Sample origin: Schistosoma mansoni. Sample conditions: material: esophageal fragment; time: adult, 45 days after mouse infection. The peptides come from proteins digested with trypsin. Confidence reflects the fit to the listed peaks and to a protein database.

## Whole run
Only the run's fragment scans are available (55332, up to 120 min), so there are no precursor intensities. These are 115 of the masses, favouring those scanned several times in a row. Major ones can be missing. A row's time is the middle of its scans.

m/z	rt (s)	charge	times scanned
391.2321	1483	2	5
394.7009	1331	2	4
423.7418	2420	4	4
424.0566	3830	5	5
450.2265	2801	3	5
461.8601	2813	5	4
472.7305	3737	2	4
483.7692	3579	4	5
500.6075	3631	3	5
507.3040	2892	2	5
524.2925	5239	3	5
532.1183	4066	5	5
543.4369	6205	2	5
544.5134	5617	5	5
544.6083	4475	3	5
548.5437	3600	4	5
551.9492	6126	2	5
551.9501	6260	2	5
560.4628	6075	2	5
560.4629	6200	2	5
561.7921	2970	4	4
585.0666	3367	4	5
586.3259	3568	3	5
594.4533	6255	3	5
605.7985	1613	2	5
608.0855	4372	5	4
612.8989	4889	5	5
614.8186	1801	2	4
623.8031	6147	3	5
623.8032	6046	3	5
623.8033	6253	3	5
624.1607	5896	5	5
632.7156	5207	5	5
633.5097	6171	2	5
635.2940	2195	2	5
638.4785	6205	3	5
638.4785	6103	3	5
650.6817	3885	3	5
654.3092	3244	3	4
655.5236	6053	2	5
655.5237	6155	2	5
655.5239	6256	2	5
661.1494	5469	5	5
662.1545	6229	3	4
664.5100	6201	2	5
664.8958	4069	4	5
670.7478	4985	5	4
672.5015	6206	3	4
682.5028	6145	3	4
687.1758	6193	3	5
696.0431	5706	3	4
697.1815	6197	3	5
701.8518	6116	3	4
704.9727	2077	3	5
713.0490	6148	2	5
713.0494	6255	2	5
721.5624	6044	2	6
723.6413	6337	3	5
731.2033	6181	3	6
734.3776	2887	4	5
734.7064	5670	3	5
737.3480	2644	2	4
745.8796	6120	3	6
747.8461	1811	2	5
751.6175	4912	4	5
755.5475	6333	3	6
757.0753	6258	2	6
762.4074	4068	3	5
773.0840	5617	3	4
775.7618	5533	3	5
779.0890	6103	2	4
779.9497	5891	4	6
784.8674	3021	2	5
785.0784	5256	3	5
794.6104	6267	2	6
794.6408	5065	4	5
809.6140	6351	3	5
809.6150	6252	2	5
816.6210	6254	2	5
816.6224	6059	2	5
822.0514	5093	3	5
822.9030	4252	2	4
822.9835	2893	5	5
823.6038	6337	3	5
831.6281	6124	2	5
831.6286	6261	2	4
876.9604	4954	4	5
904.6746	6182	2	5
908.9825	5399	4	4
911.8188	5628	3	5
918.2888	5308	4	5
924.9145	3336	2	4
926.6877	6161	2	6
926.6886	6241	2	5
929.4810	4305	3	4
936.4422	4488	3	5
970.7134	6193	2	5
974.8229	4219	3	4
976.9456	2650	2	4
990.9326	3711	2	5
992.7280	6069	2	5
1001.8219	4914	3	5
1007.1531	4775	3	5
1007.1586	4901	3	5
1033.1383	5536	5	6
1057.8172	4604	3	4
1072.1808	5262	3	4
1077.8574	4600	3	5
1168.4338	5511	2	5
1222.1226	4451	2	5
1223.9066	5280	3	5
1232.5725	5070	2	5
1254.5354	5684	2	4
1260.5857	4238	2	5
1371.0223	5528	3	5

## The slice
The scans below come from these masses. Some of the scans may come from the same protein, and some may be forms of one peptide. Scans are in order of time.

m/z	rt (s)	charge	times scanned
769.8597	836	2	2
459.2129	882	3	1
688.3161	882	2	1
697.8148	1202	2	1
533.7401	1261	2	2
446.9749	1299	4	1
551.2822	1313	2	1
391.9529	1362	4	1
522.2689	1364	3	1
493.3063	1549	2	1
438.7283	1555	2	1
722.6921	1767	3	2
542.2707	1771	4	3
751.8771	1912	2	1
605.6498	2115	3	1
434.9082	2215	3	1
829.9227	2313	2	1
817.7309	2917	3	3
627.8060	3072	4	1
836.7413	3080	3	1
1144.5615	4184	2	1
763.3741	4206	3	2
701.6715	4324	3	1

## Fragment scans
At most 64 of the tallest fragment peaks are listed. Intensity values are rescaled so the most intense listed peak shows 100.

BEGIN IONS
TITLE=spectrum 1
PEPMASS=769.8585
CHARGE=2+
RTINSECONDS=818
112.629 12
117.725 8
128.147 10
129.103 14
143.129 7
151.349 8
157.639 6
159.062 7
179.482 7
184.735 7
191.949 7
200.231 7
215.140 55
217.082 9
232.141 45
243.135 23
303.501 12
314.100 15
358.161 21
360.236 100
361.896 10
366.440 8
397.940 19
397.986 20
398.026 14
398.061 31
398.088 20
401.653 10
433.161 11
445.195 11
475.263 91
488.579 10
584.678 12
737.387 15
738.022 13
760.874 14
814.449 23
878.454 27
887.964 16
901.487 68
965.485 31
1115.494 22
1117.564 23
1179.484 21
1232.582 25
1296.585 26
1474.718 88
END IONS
Potential peptides:
  LEDSESGAM(ox)KN(deam)GRK (0.99)
Source protein: Paramyosin (A0A3Q0KIP4)
Marked peaks: y1-H2O = 129.103, a2 = 215.140, b2 = 243.135, b3 = 358.161, y3 = 360.236, b4 = 445.195, y4 = 475.263, y8-CH4SO = 814.449, y8 = 878.454, y9-CH4SO = 901.487, y9 = 965.485, y11-CH4SO = 1117.564, b11 = 1179.484, y12-CH4SO = 1232.582, y12 = 1296.585

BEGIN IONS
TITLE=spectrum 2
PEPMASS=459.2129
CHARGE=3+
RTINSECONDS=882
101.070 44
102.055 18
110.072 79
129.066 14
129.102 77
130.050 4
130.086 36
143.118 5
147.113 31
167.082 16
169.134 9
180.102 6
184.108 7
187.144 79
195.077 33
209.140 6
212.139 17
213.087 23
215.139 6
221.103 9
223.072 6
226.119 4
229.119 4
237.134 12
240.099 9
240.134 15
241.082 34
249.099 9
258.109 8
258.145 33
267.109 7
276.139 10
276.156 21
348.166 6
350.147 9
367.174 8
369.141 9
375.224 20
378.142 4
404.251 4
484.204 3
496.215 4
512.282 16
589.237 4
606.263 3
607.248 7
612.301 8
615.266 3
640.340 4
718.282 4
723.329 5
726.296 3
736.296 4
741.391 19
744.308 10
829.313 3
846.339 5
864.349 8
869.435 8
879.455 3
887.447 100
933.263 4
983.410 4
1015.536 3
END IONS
Potential peptides:
  (pyro)-QEQEHTQHVEK (0.99)
Source protein: Paramyosin (A0A3Q0KIP4)
Marked peaks: Imm-Q = 101.070, Imm-E = 102.055, Imm-H = 110.072, y1-H2O = 129.102, y1-NH3 = 130.086, y1 = 147.113, a2 = 213.087, b2-H2O = 223.072, b2 = 241.082, y2-H2O = 258.145, y2 = 276.156, int(HTQ) = 367.174, b3 = 369.141, y3 = 375.224, int(QEHT) = 496.215, y4 = 512.282, b10-H2O++ = 606.263, b10++ = 615.266, y5 = 640.340, b6-H2O = 718.282, b6 = 736.296, y6 = 741.391, b7-H2O = 846.339, b7 = 864.349

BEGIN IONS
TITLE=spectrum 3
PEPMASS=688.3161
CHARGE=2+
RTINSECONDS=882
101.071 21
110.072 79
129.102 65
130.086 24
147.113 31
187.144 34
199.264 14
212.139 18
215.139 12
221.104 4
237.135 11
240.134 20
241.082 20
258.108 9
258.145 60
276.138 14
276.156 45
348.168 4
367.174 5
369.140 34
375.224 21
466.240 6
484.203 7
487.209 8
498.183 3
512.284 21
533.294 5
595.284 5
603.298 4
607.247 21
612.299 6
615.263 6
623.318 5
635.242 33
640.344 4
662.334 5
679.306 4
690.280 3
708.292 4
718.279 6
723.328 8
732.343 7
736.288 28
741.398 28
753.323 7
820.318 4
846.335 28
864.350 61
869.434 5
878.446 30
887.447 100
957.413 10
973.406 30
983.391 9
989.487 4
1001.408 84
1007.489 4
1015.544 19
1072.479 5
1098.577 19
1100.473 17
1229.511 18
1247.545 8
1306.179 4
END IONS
The same neutral mass as scan 2, at another charge and at about the same time. The peaks in common include scan 2's b6, b7, b10++, y1, y2, y3, y4 and y5.
Potential peptides:
  (pyro)-QEQEHTQHVEK (0.99)
Source protein: Paramyosin (A0A3Q0KIP4)
Marked peaks: Imm-Q = 101.071, Imm-H = 110.072, y1-H2O = 129.102, y1-NH3 = 130.086, y1 = 147.113, int(HV) = 237.135, b2 = 241.082, int(EQ) = 258.108, y2-H2O = 258.145, y2 = 276.156, int(HTQ) = 367.174, b3 = 369.140, y3 = 375.224, int(TQHV) = 466.240, b4 = 498.183, y4 = 512.284, a5 = 607.247, b10++ = 615.263, y5-NH3 = 623.318, b5 = 635.242, y5 = 640.344, parent-H2O++ = 679.306, a6 = 708.292, b6-H2O = 718.279, b6 = 736.288, b7-H2O = 846.335, b7 = 864.350, y7 = 878.446, a8 = 973.406, b8-H2O = 983.391, y8-H2O = 989.487, b8 = 1001.408, y8 = 1007.489, a9 = 1072.479, b9 = 1100.473, b10 = 1229.511
Another precursor seems to contribute: TLM(ox)KPQEEKEK, charge 2, m/z 688.86; its peaks: b2 = 215.139, y4 = 533.294, y5 = 662.334, y7 = 887.447, y8 = 1015.544

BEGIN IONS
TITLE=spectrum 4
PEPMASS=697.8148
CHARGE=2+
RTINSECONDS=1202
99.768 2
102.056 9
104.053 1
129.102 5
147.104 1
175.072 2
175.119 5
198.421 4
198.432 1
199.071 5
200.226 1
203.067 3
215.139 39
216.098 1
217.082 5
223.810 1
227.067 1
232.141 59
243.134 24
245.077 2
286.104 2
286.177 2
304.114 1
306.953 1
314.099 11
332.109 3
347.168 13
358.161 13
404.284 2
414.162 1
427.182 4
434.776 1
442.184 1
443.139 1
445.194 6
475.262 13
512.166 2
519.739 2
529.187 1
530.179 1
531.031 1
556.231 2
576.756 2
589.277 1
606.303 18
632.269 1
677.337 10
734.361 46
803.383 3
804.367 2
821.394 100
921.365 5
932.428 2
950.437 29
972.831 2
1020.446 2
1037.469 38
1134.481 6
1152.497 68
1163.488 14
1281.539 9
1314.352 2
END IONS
Against scan 1, the neutral mass is about 144.09 Da lighter. The peaks in common include that scan's b2, b3 and b4. Shifted by that mass: scan 1's y8 to 734.361 (y7 here), y9 to 821.394 (y8 here), y12 to 1152.497 (y11 here).
Potential peptides:
  LEDSESGAMKN(deam)GR (0.99)
Source protein: Paramyosin (A0A3Q0KIP4)
Marked peaks: Imm-E = 102.056, Imm-M = 104.053, int(DS-CO) = 175.072, y1 = 175.119, int(SE-H2O) = 199.071, int(DS) = 203.067, a2 = 215.139, int(SGA) = 216.098, int(SE) = 217.082, int(ED-H2O) = 227.067, y2 = 232.141, b2 = 243.134, int(ED) = 245.077, int(SES-H2O) = 286.104, int(SES) = 304.114, int(EDS-H2O) = 314.099, int(EDS) = 332.109, y3 = 347.168, b3 = 358.161, b4-H2O = 427.182, b4 = 445.194, y4 = 475.262, b5-H2O = 556.231, y11++ = 576.756, y5-NH3 = 589.277, y5 = 606.303, y12-H2O++ = 632.269, y6 = 677.337, y7 = 734.361, y8-H2O = 803.383, y8-NH3 = 804.367, y8 = 821.394, y9-H2O = 932.428, y9 = 950.437, y10-NH3 = 1020.446, y10 = 1037.469, y11-H2O = 1134.481, y11 = 1152.497, b11 = 1163.488, y12 = 1281.539

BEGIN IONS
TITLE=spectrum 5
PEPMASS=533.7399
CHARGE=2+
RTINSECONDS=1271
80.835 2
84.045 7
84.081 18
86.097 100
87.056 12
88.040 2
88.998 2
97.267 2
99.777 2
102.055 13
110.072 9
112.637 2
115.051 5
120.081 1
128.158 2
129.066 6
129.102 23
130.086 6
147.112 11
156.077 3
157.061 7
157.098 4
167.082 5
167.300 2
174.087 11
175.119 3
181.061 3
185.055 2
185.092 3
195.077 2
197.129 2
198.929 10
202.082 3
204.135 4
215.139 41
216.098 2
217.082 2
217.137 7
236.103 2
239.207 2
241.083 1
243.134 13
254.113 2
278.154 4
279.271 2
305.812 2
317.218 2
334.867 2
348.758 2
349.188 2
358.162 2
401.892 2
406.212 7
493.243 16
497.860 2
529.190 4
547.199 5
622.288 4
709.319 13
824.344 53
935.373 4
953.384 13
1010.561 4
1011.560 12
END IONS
Compared with scan 4, the neutral mass is about 328.15 Da lighter. Shared peaks include scan 4's b2 and b3. Moved by the same mass: that scan's y4 to 147.112 (y1 here), y5 to 278.154 (y2 here), y6 to 349.188 (y3 here), y7 to 406.212 (y4 here), y8 to 493.243 (y5 here).
Potential peptides:
  LEDSESGAMK (0.99)
Source protein: Paramyosin (A0A3Q0KIP4)
Marked peaks: Imm-E-H2O = 84.045, Imm-K-NH3 = 84.081, Imm-L/I = 86.097, Imm-D = 88.040, Imm-E = 102.055, int(GA) = 129.066, y1-H2O = 129.102, y1-NH3 = 130.086, y1 = 147.112, a2 = 215.139, int(SGA) = 216.098, int(SE) = 217.082, b2 = 243.134, y2 = 278.154, y3 = 349.188, b3 = 358.162, y4 = 406.212, y5 = 493.243, y6 = 622.288, y7 = 709.319, y8 = 824.344, y9-H2O = 935.373, y9 = 953.384

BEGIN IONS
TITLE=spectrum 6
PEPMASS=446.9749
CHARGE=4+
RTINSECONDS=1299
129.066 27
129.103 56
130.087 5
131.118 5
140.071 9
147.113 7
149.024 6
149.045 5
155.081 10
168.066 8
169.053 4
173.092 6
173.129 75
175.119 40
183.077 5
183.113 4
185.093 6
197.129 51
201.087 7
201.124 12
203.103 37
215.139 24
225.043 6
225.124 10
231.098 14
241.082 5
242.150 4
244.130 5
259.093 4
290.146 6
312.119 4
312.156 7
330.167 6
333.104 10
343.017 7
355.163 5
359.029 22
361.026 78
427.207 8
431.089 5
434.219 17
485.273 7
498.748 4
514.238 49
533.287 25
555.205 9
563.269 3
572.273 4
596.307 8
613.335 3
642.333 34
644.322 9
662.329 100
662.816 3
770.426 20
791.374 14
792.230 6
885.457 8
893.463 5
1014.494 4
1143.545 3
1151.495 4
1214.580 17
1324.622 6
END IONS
Potential peptides:
  EISLQAEEDKKSHDR (0.99)
Source protein: Paramyosin (A0A3Q0KIP4)
Marked peaks: y1 = 175.119, a2 = 215.139, b2-H2O = 225.124, y2 = 290.146, b3-H2O = 312.156, b3 = 330.167, y3 = 427.207, y7-H2O++ = 434.219, y8-H2O++ = 498.748, y4 = 514.238, b10-H2O++ = 563.269, b10++ = 572.273, b6 = 642.333, y11-H2O++ = 662.816, y6 = 770.426, y7 = 885.457, y8 = 1014.494, b10 = 1143.545, y10 = 1214.580, y11-H2O = 1324.622

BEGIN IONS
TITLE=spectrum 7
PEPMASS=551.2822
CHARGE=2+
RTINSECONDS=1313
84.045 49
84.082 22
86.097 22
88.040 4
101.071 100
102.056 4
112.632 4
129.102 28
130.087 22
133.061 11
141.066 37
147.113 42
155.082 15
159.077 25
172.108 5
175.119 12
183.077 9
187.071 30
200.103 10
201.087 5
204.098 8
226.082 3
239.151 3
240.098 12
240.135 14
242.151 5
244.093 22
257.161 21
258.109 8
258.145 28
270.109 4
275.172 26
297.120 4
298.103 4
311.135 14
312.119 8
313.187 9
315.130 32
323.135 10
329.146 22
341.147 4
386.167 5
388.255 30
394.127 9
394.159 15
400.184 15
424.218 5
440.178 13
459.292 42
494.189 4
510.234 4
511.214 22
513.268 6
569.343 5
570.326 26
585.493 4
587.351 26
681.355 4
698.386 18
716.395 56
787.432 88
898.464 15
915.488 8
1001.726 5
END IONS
Potential peptides:
  ADQAEQALQK (0.99)
Source protein: Paramyosin (A0A3Q0KIP4)
Marked peaks: Imm-E-H2O = 84.045, Imm-K-NH3 = 84.082, Imm-L/I = 86.097, Imm-D = 88.040, Imm-Q = 101.071, Imm-E = 102.056, y1-H2O = 129.102, y1-NH3 = 130.087, y1 = 147.113, a2 = 159.077, int(QA-CO) = 172.108, int(AE-H2O) = 183.077, b2 = 187.071, int(QA) = 200.103, int(AE) = 201.087, int(EQ-H2O) = 240.098, int(LQ) = 242.151, int(DQ) = 244.093, y2-H2O = 257.161, int(EQ) = 258.109, y2-NH3 = 258.145, y2 = 275.172, b3-H2O = 297.120, b3-NH3 = 298.103, int(QAE-H2O) = 311.135, int(QAL) = 313.187, b3 = 315.130, int(QAE) = 329.146, b4 = 386.167, y3 = 388.255, int(AEQA) = 400.184, y4 = 459.292, y5-NH3 = 570.326, y5 = 587.351, y6-H2O = 698.386, y6 = 716.395, y7 = 787.432, y8-NH3 = 898.464, y8 = 915.488

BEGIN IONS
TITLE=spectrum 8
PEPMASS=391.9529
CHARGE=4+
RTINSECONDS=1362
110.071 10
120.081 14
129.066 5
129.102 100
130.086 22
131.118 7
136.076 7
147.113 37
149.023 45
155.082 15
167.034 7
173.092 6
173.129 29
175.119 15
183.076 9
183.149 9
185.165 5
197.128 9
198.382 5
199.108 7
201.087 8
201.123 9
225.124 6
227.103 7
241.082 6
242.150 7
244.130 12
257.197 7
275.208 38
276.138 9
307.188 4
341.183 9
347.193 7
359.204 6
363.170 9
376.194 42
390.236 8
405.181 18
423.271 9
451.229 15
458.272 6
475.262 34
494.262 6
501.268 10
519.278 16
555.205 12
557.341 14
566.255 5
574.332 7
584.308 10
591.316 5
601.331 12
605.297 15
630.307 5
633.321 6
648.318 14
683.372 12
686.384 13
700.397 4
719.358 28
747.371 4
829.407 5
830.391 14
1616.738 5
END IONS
Potential peptides:
  M(ox)KEISLQAEEDKK (0.99)
Source protein: Paramyosin (A0A3Q0KIP4)
Marked peaks: y1-H2O = 129.102, y1-NH3 = 130.086, y1 = 147.113, y2-H2O = 257.197, y2 = 275.208, b2 = 276.138, b3-CH4SO = 341.183, y3 = 390.236, b3 = 405.181, y4-H2O = 501.268, y4 = 519.278, b5 = 605.297, y5-H2O = 630.307, y5 = 648.318, y6 = 719.358, b7-NH3 = 829.407, y7-NH3 = 830.391

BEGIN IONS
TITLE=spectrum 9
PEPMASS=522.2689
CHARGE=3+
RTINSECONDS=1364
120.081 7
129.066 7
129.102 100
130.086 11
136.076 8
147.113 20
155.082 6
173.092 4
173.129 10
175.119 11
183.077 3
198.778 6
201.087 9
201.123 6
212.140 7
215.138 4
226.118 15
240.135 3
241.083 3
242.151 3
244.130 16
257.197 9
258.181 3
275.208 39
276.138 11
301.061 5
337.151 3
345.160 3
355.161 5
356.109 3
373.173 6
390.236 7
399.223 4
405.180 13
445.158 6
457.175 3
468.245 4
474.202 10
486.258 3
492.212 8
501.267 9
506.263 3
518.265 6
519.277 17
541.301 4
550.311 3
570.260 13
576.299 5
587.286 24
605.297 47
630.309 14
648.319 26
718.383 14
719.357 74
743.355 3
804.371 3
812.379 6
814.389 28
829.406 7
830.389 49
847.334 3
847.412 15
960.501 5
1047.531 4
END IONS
The same neutral mass as scan 8, at another charge and at about the same time. Recurring here: scan 8's b3, b5, y1, y2, y3, y4, y5 and y6.
Potential peptides:
  M(ox)KEISLQAEEDKK (0.99)
Source protein: Paramyosin (A0A3Q0KIP4)
Marked peaks: y1-H2O = 129.102, y1-NH3 = 130.086, y1 = 147.113, int(AE-CO) = 173.092, int(IS-CO) = 173.129, int(AE-H2O) = 183.077, int(AE) = 201.087, int(IS) = 201.123, b2-CH4SO = 212.140, int(LQ) = 242.151, int(DK) = 244.130, y2-H2O = 257.197, y2-NH3 = 258.181, y2 = 275.208, b2 = 276.138, int(EDK-H2O) = 355.161, int(EDK) = 373.173, y3 = 390.236, b3 = 405.180, int(AEED) = 445.158, y4-H2O = 501.267, b4 = 518.265, y4 = 519.277, b5-CH4SO = 541.301, b5-H2O = 587.286, b5 = 605.297, y5-H2O = 630.309, y5 = 648.319, b6 = 718.383, y6 = 719.357, b7-NH3 = 829.406, y7-NH3 = 830.389, y7 = 847.412, y8 = 960.501, y9 = 1047.531

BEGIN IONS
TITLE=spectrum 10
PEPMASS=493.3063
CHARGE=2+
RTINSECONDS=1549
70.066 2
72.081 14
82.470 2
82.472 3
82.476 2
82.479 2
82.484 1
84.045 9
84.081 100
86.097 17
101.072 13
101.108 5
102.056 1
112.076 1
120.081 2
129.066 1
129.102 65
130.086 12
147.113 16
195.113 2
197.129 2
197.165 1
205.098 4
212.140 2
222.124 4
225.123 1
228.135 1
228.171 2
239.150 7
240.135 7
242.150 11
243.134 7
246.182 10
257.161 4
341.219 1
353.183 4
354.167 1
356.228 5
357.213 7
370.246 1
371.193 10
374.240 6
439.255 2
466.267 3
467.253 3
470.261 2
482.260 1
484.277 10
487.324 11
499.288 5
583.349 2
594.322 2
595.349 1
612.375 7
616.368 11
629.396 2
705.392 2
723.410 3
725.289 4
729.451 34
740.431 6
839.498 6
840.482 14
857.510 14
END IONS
Potential peptides:
  KQLEIQVK (0.99)
Source protein: Paramyosin (A0A3Q0KIP4)
Marked peaks: Imm-V = 72.081, Imm-E-H2O = 84.045, Imm-K-NH3 = 84.081, Imm-L/I = 86.097, Imm-Q = 101.072, a1 = 101.108, Imm-E = 102.056, y1-H2O = 129.102, y1-NH3 = 130.086, y1 = 147.113, int(LE-H2O) = 225.123, int(QV) = 228.135, y2-H2O = 228.171, b2-H2O = 239.150, b2-NH3 = 240.135, int(QL) = 242.150, int(LE) = 243.134, y2 = 246.182, b2 = 257.161, int(IQV) = 341.219, int(QLE-H2O) = 353.183, y6-H2O++ = 356.228, y3-NH3 = 357.213, b3 = 370.246, int(QLE) = 371.193, y3 = 374.240, int(EIQV) = 470.261, b4-NH3 = 482.260, int(QLEI) = 484.277, y4 = 487.324, b4 = 499.288, b5-NH3 = 595.349, b5 = 612.375, y5 = 616.368, b6-NH3 = 723.410, y6 = 729.451, b6 = 740.431, b7 = 839.498, y7-NH3 = 840.482, y7 = 857.510

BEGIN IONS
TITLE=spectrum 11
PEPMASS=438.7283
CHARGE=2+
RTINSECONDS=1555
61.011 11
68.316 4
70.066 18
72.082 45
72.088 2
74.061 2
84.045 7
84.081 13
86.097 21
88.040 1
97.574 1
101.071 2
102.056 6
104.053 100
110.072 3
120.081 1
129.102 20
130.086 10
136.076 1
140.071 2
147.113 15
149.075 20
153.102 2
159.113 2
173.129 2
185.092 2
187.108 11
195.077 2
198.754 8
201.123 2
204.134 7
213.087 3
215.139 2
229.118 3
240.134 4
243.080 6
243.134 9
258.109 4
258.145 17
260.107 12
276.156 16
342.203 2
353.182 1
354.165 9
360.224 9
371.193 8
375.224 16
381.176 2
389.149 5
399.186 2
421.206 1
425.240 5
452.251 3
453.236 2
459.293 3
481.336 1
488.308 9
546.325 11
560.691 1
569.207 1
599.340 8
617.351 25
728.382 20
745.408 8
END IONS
Potential peptides:
  MQELVEK (0.99)
Source protein: Paramyosin (A0A3Q0KIP4)
Marked peaks: Imm-V = 72.082, Imm-E-H2O = 84.045, Imm-K-NH3 = 84.081, Imm-L/I = 86.097, Imm-Q = 101.071, Imm-E = 102.056, Imm-M = 104.053, y1-H2O = 129.102, y1-NH3 = 130.086, y1 = 147.113, int(VE-CO) = 201.123, int(EL-CO) = 215.139, int(VE) = 229.118, b2-NH3 = 243.080, int(EL) = 243.134, int(QE) = 258.109, y2-H2O = 258.145, b2 = 260.107, y2 = 276.156, int(ELV) = 342.203, int(QEL-H2O) = 353.182, int(QEL) = 371.193, y3 = 375.224, b3 = 389.149, y4 = 488.308, y5-H2O = 599.340, y5 = 617.351, y6-NH3 = 728.382, y6 = 745.408

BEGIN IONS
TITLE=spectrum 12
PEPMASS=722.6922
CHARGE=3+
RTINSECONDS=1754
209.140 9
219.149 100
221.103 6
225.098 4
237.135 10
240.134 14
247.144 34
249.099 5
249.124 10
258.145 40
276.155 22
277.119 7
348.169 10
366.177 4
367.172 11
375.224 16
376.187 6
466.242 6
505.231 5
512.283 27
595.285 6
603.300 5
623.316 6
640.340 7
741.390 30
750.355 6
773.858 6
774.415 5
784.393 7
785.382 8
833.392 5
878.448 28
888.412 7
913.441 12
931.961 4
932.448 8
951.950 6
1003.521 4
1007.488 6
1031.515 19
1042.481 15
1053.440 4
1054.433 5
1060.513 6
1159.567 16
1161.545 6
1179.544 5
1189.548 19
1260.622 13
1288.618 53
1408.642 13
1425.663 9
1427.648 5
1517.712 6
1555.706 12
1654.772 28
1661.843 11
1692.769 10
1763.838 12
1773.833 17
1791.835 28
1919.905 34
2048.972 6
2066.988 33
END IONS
Against scan 3, this peptide measures about 790.44 Da heavier. Recurring here: scan 3's y2, y3, y4, y5, y7 and y8. Moved by the same mass: that scan's b2 to 1031.515 (b8 here), b3 to 1159.567 (b9 here), b4 to 1288.618 (b10 here), b5 to 1425.663 (b11 here), b7 to 1654.772 (b13 here).
Potential peptides:
  VFEEIRQEQEHTQHVEK (0.99)
Source protein: Paramyosin (A0A3Q0KIP4)
Marked peaks: int(HV-CO) = 209.140, a2 = 219.149, int(HV) = 237.135, b2 = 247.144, int(FE-CO) = 249.124, y2-H2O = 258.145, y2 = 276.155, int(FE) = 277.119, int(HVE-H2O) = 348.169, int(HVE) = 366.177, int(HTQ) = 367.172, y3 = 375.224, b3 = 376.187, int(TQHV) = 466.242, b4 = 505.231, y4 = 512.283, y5-NH3 = 623.316, y5 = 640.340, y6 = 741.390, b6 = 774.415, y7 = 878.448, y15-NH3++ = 951.950, a8 = 1003.521, y8 = 1007.488, b8 = 1031.515, b9 = 1159.567, a10 = 1260.622, b10 = 1288.618, b11-NH3 = 1408.642, b11 = 1425.663, b13 = 1654.772, y13 = 1661.843, a14 = 1763.838, b14-H2O = 1773.833, b14 = 1791.835, y15 = 1919.905, y16-H2O = 2048.972, y16 = 2066.988

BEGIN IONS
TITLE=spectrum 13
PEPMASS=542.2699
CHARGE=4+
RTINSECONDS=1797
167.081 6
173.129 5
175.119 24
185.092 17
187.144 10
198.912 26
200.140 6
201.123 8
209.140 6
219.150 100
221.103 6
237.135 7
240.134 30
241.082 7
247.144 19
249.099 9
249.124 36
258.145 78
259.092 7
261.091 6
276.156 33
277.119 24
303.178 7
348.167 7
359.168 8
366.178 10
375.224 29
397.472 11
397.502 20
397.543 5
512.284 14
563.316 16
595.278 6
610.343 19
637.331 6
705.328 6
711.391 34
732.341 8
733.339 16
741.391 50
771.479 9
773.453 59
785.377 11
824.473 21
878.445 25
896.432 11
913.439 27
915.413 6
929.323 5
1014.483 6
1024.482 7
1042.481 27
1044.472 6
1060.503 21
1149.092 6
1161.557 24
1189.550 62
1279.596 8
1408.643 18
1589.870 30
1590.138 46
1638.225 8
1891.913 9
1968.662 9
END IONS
The same neutral mass as scan 12, in a different charge state. Shared peaks include that scan's b2, y2, y3, y4, y6 and y7.
Potential peptides:
  VFEEIRQEQEHTQHVEK (0.90)
Source protein: Paramyosin (A0A3Q0KIP4)
Marked peaks: a2 = 219.150, b2 = 247.144, y2-H2O = 258.145, y2 = 276.156, int(HVE-H2O) = 348.167, int(HVE) = 366.178, y3 = 375.224, y4 = 512.284, y6 = 741.391, y7 = 878.445, b14++ = 896.432, b8-NH3 = 1014.483, b11-NH3 = 1408.643

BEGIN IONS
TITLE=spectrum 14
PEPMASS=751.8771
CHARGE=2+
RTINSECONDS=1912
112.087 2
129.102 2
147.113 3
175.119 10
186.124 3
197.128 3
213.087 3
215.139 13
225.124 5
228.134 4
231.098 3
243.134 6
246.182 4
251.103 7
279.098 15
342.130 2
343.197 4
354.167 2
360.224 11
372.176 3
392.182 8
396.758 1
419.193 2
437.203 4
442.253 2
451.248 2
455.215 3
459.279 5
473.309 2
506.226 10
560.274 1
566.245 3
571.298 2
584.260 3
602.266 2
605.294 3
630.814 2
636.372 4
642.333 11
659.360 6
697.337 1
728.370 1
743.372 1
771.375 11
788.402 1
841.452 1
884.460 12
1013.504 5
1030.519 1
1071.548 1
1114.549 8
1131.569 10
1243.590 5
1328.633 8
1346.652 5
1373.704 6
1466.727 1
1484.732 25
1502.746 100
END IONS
Potential peptides:
  ELETELEAEQRR (0.99)
Source protein: Paramyosin (A0A3Q0KIP4)
Marked peaks: Imm-R-NH3 = 112.087, y1 = 175.119, a2 = 215.139, b2-H2O = 225.124, b2 = 243.134, b3-H2O = 354.167, b3 = 372.176, y3-NH3 = 442.253, y7++ = 451.248, b4-H2O = 455.215, y3 = 459.279, y4-NH3 = 571.298, b5-H2O = 584.260, b5 = 602.266, y10++ = 630.814, y5-NH3 = 642.333, y5 = 659.360, b6-H2O = 697.337, y6-NH3 = 771.375, y6 = 788.402, y7-NH3 = 884.460, y8-NH3 = 1013.504, y8 = 1030.519, y9-NH3 = 1114.549, y9 = 1131.569, y10-NH3 = 1243.590, b11 = 1328.633, y11 = 1373.704, parent = 1502.746

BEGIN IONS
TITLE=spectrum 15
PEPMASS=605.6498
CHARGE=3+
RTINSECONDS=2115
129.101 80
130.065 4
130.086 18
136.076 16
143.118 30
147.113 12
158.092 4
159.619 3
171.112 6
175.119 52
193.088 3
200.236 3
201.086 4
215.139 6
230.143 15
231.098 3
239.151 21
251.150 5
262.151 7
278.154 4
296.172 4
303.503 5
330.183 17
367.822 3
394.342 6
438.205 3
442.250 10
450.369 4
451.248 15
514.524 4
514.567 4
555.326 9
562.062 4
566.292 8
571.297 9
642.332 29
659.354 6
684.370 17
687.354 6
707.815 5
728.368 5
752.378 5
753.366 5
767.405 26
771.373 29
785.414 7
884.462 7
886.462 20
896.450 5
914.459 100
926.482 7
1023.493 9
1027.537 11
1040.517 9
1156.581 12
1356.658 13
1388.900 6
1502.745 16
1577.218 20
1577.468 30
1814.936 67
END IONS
Compared with scan 14, this peptide measures about 312.19 Da heavier. The peaks in common include that scan's y1, y5 and y7++. Shifted by that mass: that scan's b2 to 555.326 (b4 here), b3 to 684.370 (b5 here), b5 to 914.459 (b7 here).
Potential peptides:
  (cam)-VRELETELEAEQRR (0.70)
  none of these (0.30)
Source protein: Paramyosin (A0A3Q0KIP4), if the peptide is right
Marked peaks: a1 = 129.101, y1-NH3 = 158.092, y1 = 175.119, int(EA) = 201.086, y3++ = 230.143, int(ET) = 231.098, b2-NH3 = 296.172, y5++ = 330.183, y3-NH3 = 442.250, y7++ = 451.248, b4 = 555.326, y9++ = 566.292, y4-NH3 = 571.297, y5-NH3 = 642.332, y5 = 659.354, b5 = 684.370, y11++ = 687.354, b6-H2O = 767.405, y6-NH3 = 771.373, b6 = 785.414, y7-NH3 = 884.462, a7 = 886.462, b7-H2O = 896.450, b7 = 914.459, b8 = 1027.537, b9 = 1156.581, b11 = 1356.658, y12 = 1502.745, parent = 1814.936

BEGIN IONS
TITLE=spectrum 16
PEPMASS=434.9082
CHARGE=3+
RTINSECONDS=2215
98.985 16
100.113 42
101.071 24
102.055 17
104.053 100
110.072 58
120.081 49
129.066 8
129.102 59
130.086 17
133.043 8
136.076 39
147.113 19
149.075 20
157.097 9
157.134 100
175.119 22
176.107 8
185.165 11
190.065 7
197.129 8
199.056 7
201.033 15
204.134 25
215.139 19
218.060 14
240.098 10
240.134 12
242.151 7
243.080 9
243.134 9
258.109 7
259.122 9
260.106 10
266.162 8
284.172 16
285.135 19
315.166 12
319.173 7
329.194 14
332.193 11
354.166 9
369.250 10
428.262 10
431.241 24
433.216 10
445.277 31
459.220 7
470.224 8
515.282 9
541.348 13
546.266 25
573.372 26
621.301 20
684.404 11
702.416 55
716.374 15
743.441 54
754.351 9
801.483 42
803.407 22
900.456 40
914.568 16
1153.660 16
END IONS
Relative to scan 11, this peptide measures about 426.26 Da heavier. Recurring here: scan 11's b2 and y1. Moved by the same mass: that scan's y2 to 702.416 (y6 here), y3 to 801.483 (y7 here), y4 to 914.568 (y8 here).
Potential peptides:
  MQELVEKLQGK (0.99)
Source protein: Paramyosin (A0A3Q0KIP4)
Marked peaks: Imm-Q = 101.071, Imm-E = 102.055, Imm-M = 104.053, y1-H2O = 129.102, y1-NH3 = 130.086, y1 = 147.113, y2 = 204.134, b2-NH3 = 243.080, b2 = 260.106, y3-NH3 = 315.166, y3 = 332.193, y4 = 445.277, y5 = 573.372, y6-H2O = 684.404, y6 = 702.416, y7 = 801.483, y8 = 914.568, y10-H2O = 1153.660

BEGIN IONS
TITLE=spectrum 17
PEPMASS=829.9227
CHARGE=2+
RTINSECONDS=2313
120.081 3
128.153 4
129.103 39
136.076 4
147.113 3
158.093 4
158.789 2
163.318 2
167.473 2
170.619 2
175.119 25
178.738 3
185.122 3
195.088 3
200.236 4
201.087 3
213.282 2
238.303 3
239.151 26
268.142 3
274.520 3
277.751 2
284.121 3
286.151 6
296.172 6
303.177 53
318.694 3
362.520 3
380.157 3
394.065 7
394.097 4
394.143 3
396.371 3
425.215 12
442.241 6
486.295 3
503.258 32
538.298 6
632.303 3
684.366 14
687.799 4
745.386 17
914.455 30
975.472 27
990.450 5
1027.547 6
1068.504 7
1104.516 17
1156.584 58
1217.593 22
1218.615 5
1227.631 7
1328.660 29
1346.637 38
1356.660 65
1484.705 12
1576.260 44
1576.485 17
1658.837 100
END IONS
Potential peptides:
  (cam)-VRELETELEAEQR (0.70)
  none of these (0.30)
Source protein: Paramyosin (A0A3Q0KIP4), if the peptide is right
Marked peaks: a1 = 129.103, y1-NH3 = 158.093, y1 = 175.119, int(EA) = 201.087, y2-NH3 = 286.151, b2-NH3 = 296.172, y2 = 303.177, b3-NH3 = 425.215, b3 = 442.241, y4 = 503.258, b4-NH3 = 538.298, y5 = 632.303, b5 = 684.366, y6 = 745.386, b7 = 914.455, y8 = 975.472, b8 = 1027.547, y9 = 1104.516, b9 = 1156.584, y10 = 1217.593, b10 = 1227.631, a11 = 1328.660, y11 = 1346.637, b11 = 1356.660, b12 = 1484.705, parent = 1658.837

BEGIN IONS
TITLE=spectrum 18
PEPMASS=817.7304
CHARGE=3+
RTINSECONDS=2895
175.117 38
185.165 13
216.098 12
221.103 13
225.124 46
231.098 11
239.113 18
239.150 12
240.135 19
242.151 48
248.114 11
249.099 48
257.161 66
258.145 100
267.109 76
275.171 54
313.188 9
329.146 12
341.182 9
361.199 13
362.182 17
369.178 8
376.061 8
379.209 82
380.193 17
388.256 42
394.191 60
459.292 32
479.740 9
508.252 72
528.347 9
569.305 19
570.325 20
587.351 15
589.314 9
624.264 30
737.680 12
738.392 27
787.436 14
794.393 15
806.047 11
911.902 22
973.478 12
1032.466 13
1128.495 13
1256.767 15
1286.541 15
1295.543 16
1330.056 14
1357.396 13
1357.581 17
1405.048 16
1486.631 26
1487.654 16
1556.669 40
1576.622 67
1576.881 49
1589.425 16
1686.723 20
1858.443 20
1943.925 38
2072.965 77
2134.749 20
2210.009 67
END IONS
Compared with scan 7, the neutral mass is about 1349.62 Da heavier. The peaks in common include scan 7's y2, y3, y4, y5 and y7.
Potential peptides:
  IQHEIEDAEERADQAEQALQK (0.90)
Source protein: Paramyosin (A0A3Q0KIP4)
Marked peaks: b2-NH3 = 225.124, int(HE-CO) = 239.113, b2 = 242.151, int(HE-H2O) = 249.099, y2-H2O = 257.161, y2-NH3 = 258.145, int(HE) = 267.109, y2 = 275.171, int(QAL) = 313.188, int(QAE) = 329.146, b3-H2O = 361.199, b3-NH3 = 362.182, b3 = 379.209, int(HEI) = 380.193, y3 = 388.256, y4 = 459.292, b4 = 508.252, y5-NH3 = 570.325, y5 = 587.351, y7 = 787.436, b18++ = 1032.466, y17 = 1943.925, y18 = 2072.965

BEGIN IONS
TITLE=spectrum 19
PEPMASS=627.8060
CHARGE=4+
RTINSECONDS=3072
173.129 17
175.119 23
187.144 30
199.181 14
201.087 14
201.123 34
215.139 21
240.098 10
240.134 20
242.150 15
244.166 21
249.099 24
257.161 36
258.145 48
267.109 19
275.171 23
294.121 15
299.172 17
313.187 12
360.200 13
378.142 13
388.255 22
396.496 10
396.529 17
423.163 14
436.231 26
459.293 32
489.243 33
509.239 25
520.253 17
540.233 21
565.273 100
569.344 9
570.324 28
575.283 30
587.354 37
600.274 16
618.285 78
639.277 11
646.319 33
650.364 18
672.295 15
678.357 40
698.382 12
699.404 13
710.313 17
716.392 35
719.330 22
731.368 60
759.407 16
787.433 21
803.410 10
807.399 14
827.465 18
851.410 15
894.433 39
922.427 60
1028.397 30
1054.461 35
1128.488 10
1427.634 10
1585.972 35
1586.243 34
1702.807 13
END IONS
Relative to scan 18, the neutral mass is about 57.03 Da heavier. Recurring here: scan 18's y2, y3, y4, y5 and y7. Moved by the same mass: scan 18's b2 to 299.172, b3 to 436.231, b4 to 565.273.
Potential peptides:
  (cam)-IQHEIEDAEERADQAEQALQK (0.70)
  none of these (0.30)
Source protein: Paramyosin (A0A3Q0KIP4), if the peptide is right
Marked peaks: y2-H2O = 257.161, y2-NH3 = 258.145, y2 = 275.171, b2 = 299.172, int(QAL) = 313.187, y3 = 388.255, b3 = 436.231, y4 = 459.293, int(HEIE) = 509.239, b4 = 565.273, y5-NH3 = 570.324, y5 = 587.354, a5 = 650.364, b5 = 678.357, y6-H2O = 698.382, y6 = 716.392, y7 = 787.433, b6 = 807.399, y15++ = 851.410, a7 = 894.433, b7 = 922.427

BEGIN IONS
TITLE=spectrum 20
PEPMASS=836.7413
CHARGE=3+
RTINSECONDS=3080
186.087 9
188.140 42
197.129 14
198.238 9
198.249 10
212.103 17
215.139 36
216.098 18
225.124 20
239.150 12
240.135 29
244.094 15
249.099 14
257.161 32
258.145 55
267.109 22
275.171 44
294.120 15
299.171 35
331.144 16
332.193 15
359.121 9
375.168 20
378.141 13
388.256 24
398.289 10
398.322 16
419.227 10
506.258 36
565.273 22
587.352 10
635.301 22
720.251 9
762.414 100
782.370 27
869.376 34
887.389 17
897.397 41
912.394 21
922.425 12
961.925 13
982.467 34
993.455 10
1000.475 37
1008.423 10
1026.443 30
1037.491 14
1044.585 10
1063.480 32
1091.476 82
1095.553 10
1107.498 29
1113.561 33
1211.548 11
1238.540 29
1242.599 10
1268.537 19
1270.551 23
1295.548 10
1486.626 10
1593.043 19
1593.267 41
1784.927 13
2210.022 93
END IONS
Potential peptides:
  (cam)-IQHEIEDAEERADQAEQALQK (0.30)
  IQH(cam)EIEDAEERADQAEQALQK (0.10)
  none of these (0.60)
The site of the modification is ambiguous.
Source protein: Paramyosin (A0A3Q0KIP4), if the peptide is right
Marked peaks (first sequence): y2-H2O = 257.161, y2-NH3 = 258.145, y2 = 275.171, b2 = 299.171, y3 = 388.256, b4 = 565.273, y5 = 587.352, b7 = 922.425, b8 = 993.455, y19 = 2210.022

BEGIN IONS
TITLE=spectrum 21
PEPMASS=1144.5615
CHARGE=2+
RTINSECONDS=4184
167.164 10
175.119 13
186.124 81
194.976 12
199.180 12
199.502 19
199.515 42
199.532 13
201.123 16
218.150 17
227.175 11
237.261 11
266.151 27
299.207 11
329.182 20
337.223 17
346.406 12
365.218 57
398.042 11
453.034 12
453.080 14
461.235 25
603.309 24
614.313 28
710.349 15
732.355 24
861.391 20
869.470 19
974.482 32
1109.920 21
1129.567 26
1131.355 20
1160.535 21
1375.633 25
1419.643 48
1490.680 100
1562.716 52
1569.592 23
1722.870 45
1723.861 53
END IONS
Potential peptides:
  (cam)-KLEADLAAMQADLEEAANEAK (0.75)
  K(cam)LEADLAAMQADLEEAANEAK (0.10)
The site of the modification is ambiguous.
Source protein: Paramyosin (A0A3Q0KIP4)
Marked peaks (first sequence): b1 = 186.124, y2-NH3 = 201.123, y2 = 218.150, b2 = 299.207, y3-H2O = 329.182, y4 = 461.235, y6 = 603.309, b5 = 614.313, y7 = 732.355, y8 = 861.391, b8 = 869.470, y9 = 974.482, y11 = 1160.535, y13 = 1419.643, y14 = 1490.680

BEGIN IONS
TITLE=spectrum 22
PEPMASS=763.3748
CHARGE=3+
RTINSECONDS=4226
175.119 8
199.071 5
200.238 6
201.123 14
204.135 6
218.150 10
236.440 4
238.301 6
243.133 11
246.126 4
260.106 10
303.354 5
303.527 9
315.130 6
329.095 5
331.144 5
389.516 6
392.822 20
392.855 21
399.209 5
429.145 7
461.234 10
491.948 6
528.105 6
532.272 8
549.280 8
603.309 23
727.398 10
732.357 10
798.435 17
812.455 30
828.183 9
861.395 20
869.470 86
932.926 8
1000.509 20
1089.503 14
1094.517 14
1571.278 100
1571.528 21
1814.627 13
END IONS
Potential peptides:
  (cam)-KLEADLAAMQADLEEAANEAK (0.65)
  none of these (0.35)
Source protein: Paramyosin (A0A3Q0KIP4), if the peptide is right
Marked peaks: y2-NH3 = 201.123, y2 = 218.150, int(QAD) = 315.130, int(AMQ) = 331.144, y4 = 461.234, y5 = 532.272, y6 = 603.309, b6 = 727.398, y7 = 732.357, b7 = 798.435, y8 = 861.395, b8 = 869.470, b9 = 1000.509, y10 = 1089.503

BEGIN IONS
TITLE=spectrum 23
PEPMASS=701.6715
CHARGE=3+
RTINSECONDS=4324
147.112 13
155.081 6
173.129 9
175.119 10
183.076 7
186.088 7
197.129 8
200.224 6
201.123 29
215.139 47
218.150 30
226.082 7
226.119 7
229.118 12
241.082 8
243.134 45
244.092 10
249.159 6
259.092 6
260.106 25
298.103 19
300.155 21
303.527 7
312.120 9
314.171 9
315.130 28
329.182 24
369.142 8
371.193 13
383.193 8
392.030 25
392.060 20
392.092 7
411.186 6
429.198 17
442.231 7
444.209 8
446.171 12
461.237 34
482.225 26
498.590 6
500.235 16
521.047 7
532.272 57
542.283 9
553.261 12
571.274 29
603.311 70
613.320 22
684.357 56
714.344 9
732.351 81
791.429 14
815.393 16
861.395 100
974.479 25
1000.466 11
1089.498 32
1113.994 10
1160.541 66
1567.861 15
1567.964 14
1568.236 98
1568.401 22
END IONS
Potential peptides:
  LEADLAAMQADLEEAANEAK (0.99)
Source protein: Paramyosin (A0A3Q0KIP4)
Marked peaks: y1 = 147.112, int(AN) = 186.088, y2-NH3 = 201.123, a2 = 215.139, y2 = 218.150, int(NE-H2O) = 226.082, int(DL) = 229.118, int(EE-H2O) = 241.082, b2 = 243.134, int(NE) = 244.092, int(EE) = 259.092, int(MQ) = 260.106, int(ADL) = 300.155, b3 = 314.171, int(QAD) = 315.130, y3-H2O = 329.182, int(ADLA) = 371.193, b4-H2O = 411.186, b4 = 429.198, y4-NH3 = 444.209, int(MQAD) = 446.171, y4 = 461.237, y5 = 532.272, b5 = 542.283, y6 = 603.311, b6 = 613.320, b7 = 684.357, y7-H2O = 714.344, y7 = 732.351, b8 = 815.393, y8 = 861.395, y9 = 974.479, y10 = 1089.498, y11 = 1160.541

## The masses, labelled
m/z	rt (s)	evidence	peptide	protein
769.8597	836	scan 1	LEDSESGAM(ox)KN(deam)GRK	Paramyosin (A0A3Q0KIP4)
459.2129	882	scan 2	(pyro)-QEQEHTQHVEK	Paramyosin (A0A3Q0KIP4)
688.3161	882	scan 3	(pyro)-QEQEHTQHVEK	Paramyosin (A0A3Q0KIP4)
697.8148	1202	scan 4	LEDSESGAMKN(deam)GR	Paramyosin (A0A3Q0KIP4)
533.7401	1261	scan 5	LEDSESGAMK	Paramyosin (A0A3Q0KIP4)
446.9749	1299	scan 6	EISLQAEEDKKSHDR	Paramyosin (A0A3Q0KIP4)
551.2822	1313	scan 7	ADQAEQALQK	Paramyosin (A0A3Q0KIP4)
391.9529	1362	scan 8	M(ox)KEISLQAEEDKK	Paramyosin (A0A3Q0KIP4)
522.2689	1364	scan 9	M(ox)KEISLQAEEDKK	Paramyosin (A0A3Q0KIP4)
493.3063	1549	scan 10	KQLEIQVK	Paramyosin (A0A3Q0KIP4)
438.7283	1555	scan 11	MQELVEK	Paramyosin (A0A3Q0KIP4)
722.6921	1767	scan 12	VFEEIRQEQEHTQHVEK	Paramyosin (A0A3Q0KIP4)
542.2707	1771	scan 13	VFEEIRQEQEHTQHVEK	Paramyosin (A0A3Q0KIP4)
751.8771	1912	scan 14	ELETELEAEQRR	Paramyosin (A0A3Q0KIP4)
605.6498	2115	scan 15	(cam)-VRELETELEAEQRR (uncertain)	Paramyosin (A0A3Q0KIP4), if the peptide is right
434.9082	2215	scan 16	MQELVEKLQGK	Paramyosin (A0A3Q0KIP4)
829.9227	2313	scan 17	(cam)-VRELETELEAEQR (uncertain)	Paramyosin (A0A3Q0KIP4), if the peptide is right
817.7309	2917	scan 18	IQHEIEDAEERADQAEQALQK	Paramyosin (A0A3Q0KIP4)
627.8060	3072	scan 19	(cam)-IQHEIEDAEERADQAEQALQK (uncertain)	Paramyosin (A0A3Q0KIP4), if the peptide is right
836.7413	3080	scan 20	(cam)-IQHEIEDAEERADQAEQALQK (only a guess)	Paramyosin (A0A3Q0KIP4), if the peptide is right
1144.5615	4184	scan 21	(cam)-KLEADLAAMQADLEEAANEAK (site uncertain)	Paramyosin (A0A3Q0KIP4)
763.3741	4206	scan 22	(cam)-KLEADLAAMQADLEEAANEAK (uncertain)	Paramyosin (A0A3Q0KIP4), if the peptide is right
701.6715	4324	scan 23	LEADLAAMQADLEEAANEAK	Paramyosin (A0A3Q0KIP4)

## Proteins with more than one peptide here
- Scans 1, 2, 3, 4, 5, 6, 7, 8, 9, 10, 11, 12, 13, 14, 16, 18, 21 and 23: 15 peptides of Paramyosin (A0A3Q0KIP4). These scans cover residues 1715-1735, 1751-1767, 1770-1777, 1783-1796, 1807-1818, 1833-1860 and 1885-1905 of its 1946 residues. Scans 15, 17, 19, 20 and 22 may belong here too.